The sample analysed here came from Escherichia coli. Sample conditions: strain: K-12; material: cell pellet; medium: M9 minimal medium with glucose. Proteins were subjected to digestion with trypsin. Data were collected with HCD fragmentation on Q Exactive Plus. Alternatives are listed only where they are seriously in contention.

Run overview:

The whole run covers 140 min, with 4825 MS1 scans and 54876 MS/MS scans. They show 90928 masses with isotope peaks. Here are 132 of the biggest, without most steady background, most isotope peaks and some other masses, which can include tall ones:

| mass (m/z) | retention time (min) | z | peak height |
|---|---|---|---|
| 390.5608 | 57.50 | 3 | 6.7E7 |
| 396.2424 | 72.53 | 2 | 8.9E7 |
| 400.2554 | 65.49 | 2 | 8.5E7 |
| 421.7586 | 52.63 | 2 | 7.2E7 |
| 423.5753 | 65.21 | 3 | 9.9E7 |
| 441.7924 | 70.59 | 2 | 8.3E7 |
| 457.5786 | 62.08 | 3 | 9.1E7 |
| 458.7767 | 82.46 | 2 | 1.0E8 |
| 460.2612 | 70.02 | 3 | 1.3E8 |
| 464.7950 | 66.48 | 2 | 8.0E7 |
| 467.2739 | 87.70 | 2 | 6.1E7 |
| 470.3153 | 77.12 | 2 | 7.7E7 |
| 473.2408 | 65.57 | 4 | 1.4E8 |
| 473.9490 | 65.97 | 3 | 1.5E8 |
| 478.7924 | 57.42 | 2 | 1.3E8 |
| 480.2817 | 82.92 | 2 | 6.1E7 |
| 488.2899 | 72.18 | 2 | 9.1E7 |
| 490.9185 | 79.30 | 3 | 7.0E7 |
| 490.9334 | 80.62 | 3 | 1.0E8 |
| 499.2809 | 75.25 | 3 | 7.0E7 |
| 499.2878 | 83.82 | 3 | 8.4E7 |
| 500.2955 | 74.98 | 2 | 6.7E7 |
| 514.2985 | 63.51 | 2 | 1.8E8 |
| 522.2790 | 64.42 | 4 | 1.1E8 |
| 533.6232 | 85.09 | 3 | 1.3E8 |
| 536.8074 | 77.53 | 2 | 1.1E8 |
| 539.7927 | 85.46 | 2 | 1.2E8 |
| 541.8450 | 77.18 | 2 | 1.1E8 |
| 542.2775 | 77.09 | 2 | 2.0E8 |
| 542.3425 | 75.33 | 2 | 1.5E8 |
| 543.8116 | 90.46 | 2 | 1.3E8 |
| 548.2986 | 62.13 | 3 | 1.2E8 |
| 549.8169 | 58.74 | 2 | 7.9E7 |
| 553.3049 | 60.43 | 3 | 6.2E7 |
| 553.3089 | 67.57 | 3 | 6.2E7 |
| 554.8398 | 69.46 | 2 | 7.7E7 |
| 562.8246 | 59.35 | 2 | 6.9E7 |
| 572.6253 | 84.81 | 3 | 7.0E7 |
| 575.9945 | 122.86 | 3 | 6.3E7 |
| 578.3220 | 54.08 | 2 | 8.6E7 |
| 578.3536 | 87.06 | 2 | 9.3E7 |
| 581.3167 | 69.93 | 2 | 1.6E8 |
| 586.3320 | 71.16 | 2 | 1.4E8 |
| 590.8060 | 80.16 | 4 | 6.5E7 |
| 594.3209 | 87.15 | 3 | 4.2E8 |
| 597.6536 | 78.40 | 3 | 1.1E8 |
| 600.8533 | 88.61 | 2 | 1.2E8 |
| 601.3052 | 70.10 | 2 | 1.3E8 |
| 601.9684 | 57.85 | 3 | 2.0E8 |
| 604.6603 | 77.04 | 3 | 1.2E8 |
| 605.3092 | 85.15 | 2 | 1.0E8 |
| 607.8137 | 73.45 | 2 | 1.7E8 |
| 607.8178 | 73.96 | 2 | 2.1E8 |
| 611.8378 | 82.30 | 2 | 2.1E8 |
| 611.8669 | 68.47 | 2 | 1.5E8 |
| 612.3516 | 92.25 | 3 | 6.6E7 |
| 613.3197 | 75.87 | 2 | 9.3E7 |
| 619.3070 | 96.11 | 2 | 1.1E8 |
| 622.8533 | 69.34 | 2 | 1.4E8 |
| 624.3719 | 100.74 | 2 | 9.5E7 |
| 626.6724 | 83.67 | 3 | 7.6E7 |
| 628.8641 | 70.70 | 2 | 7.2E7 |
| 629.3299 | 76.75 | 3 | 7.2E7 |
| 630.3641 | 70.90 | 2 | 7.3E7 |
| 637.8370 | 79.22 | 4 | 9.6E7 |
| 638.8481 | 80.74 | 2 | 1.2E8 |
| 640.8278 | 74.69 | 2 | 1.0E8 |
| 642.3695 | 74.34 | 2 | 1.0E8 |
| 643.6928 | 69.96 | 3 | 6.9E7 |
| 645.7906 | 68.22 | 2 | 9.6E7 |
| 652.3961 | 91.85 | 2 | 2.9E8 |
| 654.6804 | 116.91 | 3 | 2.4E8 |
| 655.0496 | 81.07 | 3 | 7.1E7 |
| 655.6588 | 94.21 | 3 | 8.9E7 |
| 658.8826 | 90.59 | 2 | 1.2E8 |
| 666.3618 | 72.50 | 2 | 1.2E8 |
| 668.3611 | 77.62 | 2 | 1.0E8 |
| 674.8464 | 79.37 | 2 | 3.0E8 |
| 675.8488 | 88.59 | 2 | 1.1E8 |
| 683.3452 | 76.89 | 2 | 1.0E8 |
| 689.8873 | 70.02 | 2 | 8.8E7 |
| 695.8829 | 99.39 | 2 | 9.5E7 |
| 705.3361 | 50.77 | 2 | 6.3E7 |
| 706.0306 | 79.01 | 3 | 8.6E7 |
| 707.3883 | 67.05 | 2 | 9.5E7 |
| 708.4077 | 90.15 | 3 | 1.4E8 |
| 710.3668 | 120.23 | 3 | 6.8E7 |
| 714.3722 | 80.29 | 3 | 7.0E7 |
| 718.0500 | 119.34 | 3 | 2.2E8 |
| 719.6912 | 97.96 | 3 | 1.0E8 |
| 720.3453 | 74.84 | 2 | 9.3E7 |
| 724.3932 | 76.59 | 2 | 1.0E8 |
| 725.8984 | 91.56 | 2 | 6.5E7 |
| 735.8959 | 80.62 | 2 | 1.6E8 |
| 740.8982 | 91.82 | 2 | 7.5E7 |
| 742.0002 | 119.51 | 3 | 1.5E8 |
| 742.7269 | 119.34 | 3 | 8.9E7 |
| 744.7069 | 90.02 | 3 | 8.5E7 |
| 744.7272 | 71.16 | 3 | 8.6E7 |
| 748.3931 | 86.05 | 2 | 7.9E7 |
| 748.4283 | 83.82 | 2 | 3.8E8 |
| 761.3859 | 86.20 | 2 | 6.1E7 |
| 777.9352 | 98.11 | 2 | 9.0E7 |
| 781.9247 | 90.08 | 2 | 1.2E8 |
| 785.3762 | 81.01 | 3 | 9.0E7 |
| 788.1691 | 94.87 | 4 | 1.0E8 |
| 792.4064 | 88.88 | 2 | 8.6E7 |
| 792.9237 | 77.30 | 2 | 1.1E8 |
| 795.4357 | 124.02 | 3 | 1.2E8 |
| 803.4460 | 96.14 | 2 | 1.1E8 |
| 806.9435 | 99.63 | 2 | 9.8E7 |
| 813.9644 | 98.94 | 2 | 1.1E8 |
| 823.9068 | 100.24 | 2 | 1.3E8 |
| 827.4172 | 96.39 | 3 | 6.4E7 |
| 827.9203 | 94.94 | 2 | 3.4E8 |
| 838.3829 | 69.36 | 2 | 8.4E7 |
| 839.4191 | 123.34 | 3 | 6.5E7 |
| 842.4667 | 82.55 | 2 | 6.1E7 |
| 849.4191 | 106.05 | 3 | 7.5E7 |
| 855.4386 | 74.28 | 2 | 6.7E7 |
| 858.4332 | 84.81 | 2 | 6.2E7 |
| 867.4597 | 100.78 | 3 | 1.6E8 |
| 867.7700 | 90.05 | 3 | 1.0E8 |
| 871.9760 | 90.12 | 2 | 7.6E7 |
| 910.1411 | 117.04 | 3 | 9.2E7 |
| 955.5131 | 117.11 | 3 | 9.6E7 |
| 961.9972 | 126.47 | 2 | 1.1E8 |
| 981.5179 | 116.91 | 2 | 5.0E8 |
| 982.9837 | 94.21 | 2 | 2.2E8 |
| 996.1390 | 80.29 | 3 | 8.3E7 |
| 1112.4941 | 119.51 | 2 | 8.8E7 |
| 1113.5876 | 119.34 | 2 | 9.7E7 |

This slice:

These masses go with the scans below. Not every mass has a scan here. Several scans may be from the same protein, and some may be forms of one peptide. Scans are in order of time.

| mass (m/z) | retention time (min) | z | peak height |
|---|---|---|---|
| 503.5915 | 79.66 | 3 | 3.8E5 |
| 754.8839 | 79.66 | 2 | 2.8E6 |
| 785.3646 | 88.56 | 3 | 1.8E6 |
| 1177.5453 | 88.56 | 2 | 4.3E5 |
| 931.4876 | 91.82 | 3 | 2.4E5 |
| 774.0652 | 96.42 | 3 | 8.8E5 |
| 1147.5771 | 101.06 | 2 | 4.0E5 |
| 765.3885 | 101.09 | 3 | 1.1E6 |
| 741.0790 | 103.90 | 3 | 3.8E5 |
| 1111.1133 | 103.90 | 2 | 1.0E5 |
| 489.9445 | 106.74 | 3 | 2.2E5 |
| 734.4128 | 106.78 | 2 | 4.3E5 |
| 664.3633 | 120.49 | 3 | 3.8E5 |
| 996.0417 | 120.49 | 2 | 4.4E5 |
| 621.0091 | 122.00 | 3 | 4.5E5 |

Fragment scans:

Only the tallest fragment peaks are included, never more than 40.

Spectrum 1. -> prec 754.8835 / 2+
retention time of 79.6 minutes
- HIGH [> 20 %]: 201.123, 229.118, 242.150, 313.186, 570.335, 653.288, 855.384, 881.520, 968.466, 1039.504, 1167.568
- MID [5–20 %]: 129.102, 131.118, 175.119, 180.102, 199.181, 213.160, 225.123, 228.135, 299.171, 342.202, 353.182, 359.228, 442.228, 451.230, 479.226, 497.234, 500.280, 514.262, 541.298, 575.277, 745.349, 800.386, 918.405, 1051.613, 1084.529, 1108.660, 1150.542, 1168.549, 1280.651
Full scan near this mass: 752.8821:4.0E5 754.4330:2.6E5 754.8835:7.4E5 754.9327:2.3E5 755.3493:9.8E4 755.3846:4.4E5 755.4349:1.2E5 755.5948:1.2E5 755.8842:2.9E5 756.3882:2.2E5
Fragment matches:
- 175.119: y1+ +R
- 451.230: y3+ +FE
- 653.288: y5+ +SD
- 855.384: y7+ +TT
- 968.466: y8+ +L
- 1039.504: y9+ +A
- 1167.568: y10+ +Q
- 1280.651: y11+ +L
- 229.118: b2+ +VE
- 342.202: b3+ +L
- 541.298: b5+ +QA
- 1150.542: y10-NH3+
- 575.277: y10-H2O++
- 201.123: a2+
- 242.150: int. LQ
- 313.186: int. LQA
- 442.228: int. ELQA
Matches:
1. VELQALTTSDFER [0.99]
Probable co-eluting peptide: INATGGLPTIPINAR/2 at m/z 754.43, with b2+ 228.135, b3+ 299.171, b6+ 514.262, y5+ 570.335, y8+ 881.520

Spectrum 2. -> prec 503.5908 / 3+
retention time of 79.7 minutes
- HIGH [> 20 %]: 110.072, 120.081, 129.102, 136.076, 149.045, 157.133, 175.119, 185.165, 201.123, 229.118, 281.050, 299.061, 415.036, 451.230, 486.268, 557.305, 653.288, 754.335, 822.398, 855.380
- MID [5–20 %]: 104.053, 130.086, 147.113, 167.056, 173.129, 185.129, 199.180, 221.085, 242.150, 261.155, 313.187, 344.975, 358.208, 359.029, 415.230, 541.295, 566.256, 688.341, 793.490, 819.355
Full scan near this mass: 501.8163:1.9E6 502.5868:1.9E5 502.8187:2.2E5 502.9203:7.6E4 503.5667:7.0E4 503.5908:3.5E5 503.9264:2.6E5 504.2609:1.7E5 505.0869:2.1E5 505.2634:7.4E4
The same neutral mass as scan 1, at another charge and at about the same time. The peaks in common include that scan's b2+, b5+, y1+, y3+, y5+ and y7+.
Fragment matches:
- 175.119: y1+ +R
- 451.230: y3+ +FE
- 566.256: y4+ +D
- 653.288: y5+ +S
- 754.335: y6+ +T
- 855.380: y7+ +T
- 229.118: b2+ +VE
- 541.295: b5+ +LQA
- 201.123: a2+
- 313.187: int. LQA
- 120.081: imm F
Matches:
1. VELQALTTSDFER [0.99]

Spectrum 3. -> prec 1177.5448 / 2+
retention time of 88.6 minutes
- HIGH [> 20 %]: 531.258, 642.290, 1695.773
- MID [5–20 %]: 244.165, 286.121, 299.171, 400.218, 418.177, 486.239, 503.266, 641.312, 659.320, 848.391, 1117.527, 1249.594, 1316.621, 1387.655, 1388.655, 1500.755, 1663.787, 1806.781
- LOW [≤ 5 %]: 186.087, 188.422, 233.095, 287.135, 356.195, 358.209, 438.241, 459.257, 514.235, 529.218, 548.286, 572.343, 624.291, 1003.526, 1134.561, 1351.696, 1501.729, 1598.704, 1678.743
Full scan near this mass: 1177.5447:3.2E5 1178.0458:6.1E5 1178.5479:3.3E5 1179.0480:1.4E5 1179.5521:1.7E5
Fragment matches:
- 244.165: y2+ +PK
- 358.209: y3+ +N
- 459.257: y4+ +T
- 572.343: y5+ +L
- 1003.526: y9+
- 1134.561: y10+ +M
- 1249.594: y11+ +D
- 1695.773: y15+
- 848.391: y15++
- 233.095: b2+ +MT
- 418.177: b4+ +AN
- 531.258: b5+ +L
- 659.320: b6+ +Q
- 1678.743: y15-NH3+
- 286.121: b3-H2O+
- 514.235: b5-NH3+
- 641.312: b6-H2O+
- 642.290: b6-NH3+
- 503.266: a5+
- 186.087: int. AN
- 287.135: int. TAN
- 299.171: int. ANL
- 356.195: int. NLQ
- 400.218: int. TANL
Matches:
1. MTANLQPGEYDMTC[+57.0215]GLLTNPK [0.99]

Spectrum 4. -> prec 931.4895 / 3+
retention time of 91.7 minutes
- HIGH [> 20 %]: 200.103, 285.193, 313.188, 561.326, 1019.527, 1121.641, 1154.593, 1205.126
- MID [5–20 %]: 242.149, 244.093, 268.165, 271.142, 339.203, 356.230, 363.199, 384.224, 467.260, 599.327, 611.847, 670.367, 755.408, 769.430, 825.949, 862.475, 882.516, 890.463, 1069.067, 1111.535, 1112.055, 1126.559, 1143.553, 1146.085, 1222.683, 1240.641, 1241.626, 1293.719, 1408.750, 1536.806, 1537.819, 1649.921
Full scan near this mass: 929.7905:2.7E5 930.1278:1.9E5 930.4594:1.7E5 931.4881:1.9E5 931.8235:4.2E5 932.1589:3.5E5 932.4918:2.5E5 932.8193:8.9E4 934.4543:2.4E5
Fragment matches:
- 363.199: y3+ +TSR
- 599.327: y5+ +HV
- 670.367: y6+ +A
- 769.430: y7+ +V
- 882.516: y8+ +L
- 1121.641: y11+ +PAA
- 561.326: y11++
- 1222.683: y12+ +T
- 611.847: y12++
- 1293.719: y13+ +A
- 1408.750: y14+ +D
- 1536.806: y15+ +Q
- 1649.921: y16+ +L
- 1019.527: y20++
- 1069.067: y21++ +V
- 1154.593: y23++ +GN
- 1205.126: y24++ +T
- 1240.641: y25++ +A
- 200.103: b3+ +AAG
- 313.188: b4+ +L
- 384.224: b5+ +A
- 755.408: b9+
- 1143.553: b13+
- 1146.085: y23-NH3++
- 467.260: b6-H2O+
- 285.193: a4+
- 356.230: a5+
- 242.149: int. LQ
- 244.093: int. QD
- 271.142: int. GNV
- 1537.819: y15+ M+1
Matches:
1. AAGLATGNVSTAELQDATPAALVAHVTSR [0.99]

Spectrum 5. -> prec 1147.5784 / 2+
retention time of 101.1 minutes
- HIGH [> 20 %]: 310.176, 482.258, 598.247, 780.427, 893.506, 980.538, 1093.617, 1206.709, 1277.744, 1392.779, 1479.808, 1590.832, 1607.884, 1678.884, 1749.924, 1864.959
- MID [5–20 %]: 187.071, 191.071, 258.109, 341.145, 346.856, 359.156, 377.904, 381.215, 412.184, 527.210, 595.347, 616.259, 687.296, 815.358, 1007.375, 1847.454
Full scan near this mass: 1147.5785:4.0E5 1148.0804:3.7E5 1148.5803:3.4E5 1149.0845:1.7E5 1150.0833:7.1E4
Fragment matches:
- 310.176: y2+ +YK
- 381.215: y3+ +A
- 482.258: y4+ +T
- 595.347: y5+ +I
- 780.427: y8+ +GGA
- 893.506: y9+ +L
- 980.538: y10+ +S
- 1093.617: y11+ +L
- 1206.709: y12+ +L
- 1277.744: y13+ +A
- 1392.779: y14+ +D
- 1479.808: y15+ +S
- 1607.884: y16+ +Q
- 1678.884: y17+ +A
- 1749.924: y18+ +A
- 1864.959: y19+ +D
- 187.071: b2+ +GE
- 258.109: b3+ +A
- 359.156: b4+ +T
- 616.259: b7+ +ADA
- 687.296: b8+ +A
- 815.358: b9+ +Q
- 1590.832: y16-NH3+
- 341.145: b4-H2O+
- 412.184: b5-H2O+
- 527.210: b6-H2O+
- 598.247: b7-H2O+
Matches:
1. GEATADAAQSDALLSLGGAITAYK [0.99]

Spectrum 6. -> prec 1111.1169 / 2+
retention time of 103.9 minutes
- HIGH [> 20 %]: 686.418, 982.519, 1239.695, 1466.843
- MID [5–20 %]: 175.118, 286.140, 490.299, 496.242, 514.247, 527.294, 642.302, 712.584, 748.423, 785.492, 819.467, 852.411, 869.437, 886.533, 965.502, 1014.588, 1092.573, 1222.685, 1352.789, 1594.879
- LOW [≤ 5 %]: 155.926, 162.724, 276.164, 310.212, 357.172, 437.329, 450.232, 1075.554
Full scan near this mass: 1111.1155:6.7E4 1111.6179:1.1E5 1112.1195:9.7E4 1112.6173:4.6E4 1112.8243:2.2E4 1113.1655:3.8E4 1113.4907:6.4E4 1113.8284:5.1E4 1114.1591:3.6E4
Fragment matches:
- 175.118: y1+ +R
- 276.164: y2+ +T
- 490.299: y4+ +TL
- 686.418: y6+ +PV
- 785.492: y7+ +V
- 886.533: y8+ +T
- 1014.588: y10+ +GA
- 1239.695: y12+ +QP
- 1352.789: y13+ +L
- 1466.843: y14+ +N
- 1594.879: y15+ +Q
- 514.247: b5+
- 869.437: b8+ +LQN
- 982.519: b9+ +L
- 1222.685: y12-NH3+
- 496.242: b5-H2O+
- 852.411: b8-NH3+
- 965.502: b9-NH3+
- 1092.573: b10-H2O+
- 286.140: int. DIG
Matches:
1. IDIGDLQNLQPGATVPVTLTR [0.95]

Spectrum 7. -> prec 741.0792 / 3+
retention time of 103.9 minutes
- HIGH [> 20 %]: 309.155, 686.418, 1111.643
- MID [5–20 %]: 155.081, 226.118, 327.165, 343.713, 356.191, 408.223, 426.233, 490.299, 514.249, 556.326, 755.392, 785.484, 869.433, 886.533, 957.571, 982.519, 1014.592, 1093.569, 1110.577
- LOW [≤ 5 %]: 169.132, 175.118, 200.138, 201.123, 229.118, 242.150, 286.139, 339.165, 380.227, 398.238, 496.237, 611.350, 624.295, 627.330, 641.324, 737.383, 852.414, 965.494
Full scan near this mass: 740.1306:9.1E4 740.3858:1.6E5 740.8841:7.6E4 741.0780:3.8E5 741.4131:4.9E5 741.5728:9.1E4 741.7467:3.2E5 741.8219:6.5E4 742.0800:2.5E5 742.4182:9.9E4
The same neutral mass as scan 6, in a different charge state and at about the same time. The peaks in common include that scan's b8+, b9+, y1+, y4+, y6+, y7+, y8+ and y10+.
Fragment matches:
- 175.118: y1+ +R
- 490.299: y4+ +TLT
- 686.418: y6+ +PV
- 343.713: y6++
- 785.484: y7+ +V
- 886.533: y8+ +T
- 957.571: y9+ +A
- 1014.592: y10+ +G
- 1111.643: y11+ +P
- 556.326: y11++
- 229.118: b2+ +ID
- 514.249: b5+ +IGD
- 627.330: b6+ +L
- 755.392: b7+ +Q
- 869.433: b8+ +N
- 982.519: b9+ +L
- 1110.577: b10+ +Q
- 611.350: y12-H2O++
- 496.237: b5-H2O+
- 737.383: b7-H2O+
- 852.414: b8-NH3+
- 965.494: b9-NH3+
- 201.123: a2+
- 155.081: int. PG
- 226.118: int. QP
- 242.150: int. LQ
- 286.139: int. DIG
- 327.165: int. PGAT
- 356.191: int. LQN
- 426.233: int. PGATV
Matches:
1. IDIGDLQNLQPGATVPVTLTR [0.99]

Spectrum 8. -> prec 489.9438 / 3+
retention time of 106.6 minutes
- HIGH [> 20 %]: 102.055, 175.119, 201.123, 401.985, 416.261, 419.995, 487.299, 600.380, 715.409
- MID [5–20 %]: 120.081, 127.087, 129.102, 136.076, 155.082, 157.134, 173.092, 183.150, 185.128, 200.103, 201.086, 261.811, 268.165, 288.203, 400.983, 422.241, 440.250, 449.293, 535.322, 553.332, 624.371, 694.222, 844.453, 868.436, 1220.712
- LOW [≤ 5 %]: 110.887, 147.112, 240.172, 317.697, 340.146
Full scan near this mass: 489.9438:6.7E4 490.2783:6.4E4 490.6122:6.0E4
Fragment matches:
- 175.119: y1+ +R
- 288.203: y2+ +L
- 416.261: y3+ +Q
- 487.299: y4+ +A
- 600.380: y5+ +L
- 715.409: y6+ +D
- 844.453: y7+ +E
- 155.082: b2+ +GP
- 268.165: b3+ +I
- 440.250: b5+ +TA
- 553.332: b6+ +L
- 624.371: b7+ +A
- 868.436: b9+ +ED
- 422.241: b5-H2O+
- 535.322: b6-H2O+
- 127.087: a2+
- 240.172: a3+
- 157.134: int. AL-CO
- 173.092: int. TA
- 185.128: int. AL
- 200.103: int. AQ
- 201.086: int. AE
- 102.055: imm E
Matches:
1. GPITALAEDLAQLR [0.99]

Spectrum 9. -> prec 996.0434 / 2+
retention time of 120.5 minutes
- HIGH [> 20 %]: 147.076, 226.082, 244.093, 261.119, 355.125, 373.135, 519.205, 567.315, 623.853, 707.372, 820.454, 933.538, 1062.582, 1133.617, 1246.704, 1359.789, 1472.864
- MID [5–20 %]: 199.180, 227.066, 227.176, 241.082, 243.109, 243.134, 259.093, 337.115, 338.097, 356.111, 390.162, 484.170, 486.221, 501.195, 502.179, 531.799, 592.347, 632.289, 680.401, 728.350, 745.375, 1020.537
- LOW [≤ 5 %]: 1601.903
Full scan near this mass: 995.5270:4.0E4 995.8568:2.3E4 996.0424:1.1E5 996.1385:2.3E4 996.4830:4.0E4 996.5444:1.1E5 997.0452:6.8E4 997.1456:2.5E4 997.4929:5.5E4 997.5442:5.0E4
Fragment matches:
- 147.076: y1+ +Q
- 261.119: y2+ +N
- 390.162: y3+ +E
- 519.205: y4+ +E
- 632.289: y5+ +I
- 745.375: y6+ +L
- 227.176: b2+ +LL
- 592.347: b5+ +HDL
- 707.372: b6+ +D
- 820.454: b7+ +L
- 933.538: b8+ +L
- 1062.582: b9+ +E
- 531.799: b9++
- 1133.617: b10+ +A
- 567.315: b10++
- 1246.704: b11+ +L
- 623.853: b11++
- 1359.789: b12+ +L
- 680.401: b12++
- 1472.864: b13+ +I
- 1601.903: b14+ +E
- 243.109: y2-H2O+
- 244.093: y2-NH3+
- 373.135: y3-NH3+
- 501.195: y4-H2O+
- 502.179: y4-NH3+
- 728.350: y6-NH3+
- 199.180: a2+
- 241.082: int. EE-H2O
- 243.134: int. LE
- 259.093: int. EE
- 486.221: int. IEEN
Matches:
1. LLHDLDLLEALLIEENQ [0.99]

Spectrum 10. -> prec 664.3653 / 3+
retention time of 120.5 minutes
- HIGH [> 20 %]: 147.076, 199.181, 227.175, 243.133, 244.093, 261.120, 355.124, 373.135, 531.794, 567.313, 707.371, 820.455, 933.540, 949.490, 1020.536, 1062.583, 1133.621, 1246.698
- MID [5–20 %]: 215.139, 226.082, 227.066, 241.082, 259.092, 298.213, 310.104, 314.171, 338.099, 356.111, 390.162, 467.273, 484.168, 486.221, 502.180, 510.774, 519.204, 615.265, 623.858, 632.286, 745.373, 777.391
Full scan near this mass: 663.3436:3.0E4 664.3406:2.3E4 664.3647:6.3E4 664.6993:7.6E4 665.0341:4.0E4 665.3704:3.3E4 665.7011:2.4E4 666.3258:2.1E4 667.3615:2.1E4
The same neutral mass as scan 9, in a different charge state and at about the same time. The peaks in common include that scan's b11+, b11++, y1+, y2+, y3+, y4+, y5+ and y6+.
Fragment matches:
- 147.076: y1+ +Q
- 261.120: y2+ +N
- 390.162: y3+ +E
- 519.204: y4+ +E
- 632.286: y5+ +I
- 745.373: y6+ +L
- 227.175: b2+ +LL
- 707.371: b6+
- 820.455: b7+ +L
- 933.540: b8+ +L
- 467.273: b8++
- 1062.583: b9+ +E
- 531.794: b9++
- 1133.621: b10+ +A
- 567.313: b10++
- 1246.698: b11+ +L
- 623.858: b11++
- 244.093: y2-NH3+
- 373.135: y3-NH3+
- 502.180: y4-NH3+
- 615.265: y5-NH3+
- 199.181: a2+
- 215.139: int. LE-CO
- 241.082: int. EE-H2O
- 243.133: int. LE
- 259.092: int. EE
- 298.213: int. ALL
- 314.171: int. LEA
- 486.221: int. IEEN
Matches:
1. LLHDLDLLEALLIEENQ [0.90]

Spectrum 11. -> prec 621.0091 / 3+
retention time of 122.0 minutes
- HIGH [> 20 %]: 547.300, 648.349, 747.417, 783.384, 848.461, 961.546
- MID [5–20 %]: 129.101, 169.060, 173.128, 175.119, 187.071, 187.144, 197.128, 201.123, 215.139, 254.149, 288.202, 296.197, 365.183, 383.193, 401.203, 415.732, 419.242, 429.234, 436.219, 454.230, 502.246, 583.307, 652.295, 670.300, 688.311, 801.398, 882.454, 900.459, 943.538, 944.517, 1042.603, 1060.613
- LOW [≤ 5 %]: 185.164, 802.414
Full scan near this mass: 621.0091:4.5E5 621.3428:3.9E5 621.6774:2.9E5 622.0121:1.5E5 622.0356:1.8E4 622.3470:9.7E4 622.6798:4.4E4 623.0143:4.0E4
Fragment matches:
- 175.119: y1+ +R
- 288.202: y2+ +L
- 419.242: y3+ +M
- 547.300: y4+ +Q
- 648.349: y5+ +T
- 747.417: y6+ +V
- 848.461: y7+ +T
- 961.546: y8+ +L
- 1060.613: y9+ +V
- 187.071: b2+ +EG
- 401.203: b4+ +IT
- 688.311: b7+ +ATD
- 801.398: b8+ +L
- 900.459: b9+ +V
- 415.732: y7-H2O++
- 943.538: y8-H2O+
- 944.517: y8-NH3+
- 1042.603: y9-H2O+
- 169.060: b2-H2O+
- 383.193: b4-H2O+
- 454.230: b5-H2O+
- 670.300: b7-H2O+
- 783.384: b8-H2O+
- 882.454: b9-H2O+
- 173.128: int. TV-CO
- 187.144: int. IT-CO
- 197.128: int. IT-H2O
- 201.123: int. TV
- 215.139: int. IT
- 429.234: int. TDLV
Matches:
1. EGITATDLVLTVTQMLR [0.99]

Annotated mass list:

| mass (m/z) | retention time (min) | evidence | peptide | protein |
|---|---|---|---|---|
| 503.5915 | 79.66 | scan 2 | VELQALTTSDFER | hslU |
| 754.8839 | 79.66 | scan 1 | VELQALTTSDFER | hslU |
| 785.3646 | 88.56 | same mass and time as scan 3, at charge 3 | MTANLQPGEYDMTC[+57.0215]GLLTNPK | efeO |
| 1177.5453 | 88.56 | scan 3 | MTANLQPGEYDMTC[+57.0215]GLLTNPK | efeO |
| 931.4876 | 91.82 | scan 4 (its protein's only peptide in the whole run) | AAGLATGNVSTAELQDATPAALVAHVTSR | phoA (rests on one peptide) |
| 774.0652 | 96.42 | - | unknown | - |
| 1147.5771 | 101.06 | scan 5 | GEATADAAQSDALLSLGGAITAYK | efeO |
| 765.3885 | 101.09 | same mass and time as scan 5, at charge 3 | GEATADAAQSDALLSLGGAITAYK | efeO |
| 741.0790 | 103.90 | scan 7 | IDIGDLQNLQPGATVPVTLTR | acnA |
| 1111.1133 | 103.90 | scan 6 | IDIGDLQNLQPGATVPVTLTR | acnA |
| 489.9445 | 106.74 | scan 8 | GPITALAEDLAQLR | efeO |
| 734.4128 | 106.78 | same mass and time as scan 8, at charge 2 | GPITALAEDLAQLR | efeO |
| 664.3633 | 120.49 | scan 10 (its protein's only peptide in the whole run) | LLHDLDLLEALLIEENQ | yjcE (rests on one peptide) |
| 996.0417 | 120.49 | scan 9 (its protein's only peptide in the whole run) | LLHDLDLLEALLIEENQ | yjcE (rests on one peptide) |
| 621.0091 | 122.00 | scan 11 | EGITATDLVLTVTQMLR | acnA |

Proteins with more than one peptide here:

- Scans 3, 5 and 8: 3 peptides of Iron uptake system component EfeO (efeO, Q8XAS6). These scans cover residues 90-110, 117-140 and 356-369 of its 375 residues.
- Scans 6, 7 and 11: 2 peptides of Aconitate hydratase A (acnA, P25516). These scans cover residues 260-276 and 833-853 of its 891 residues.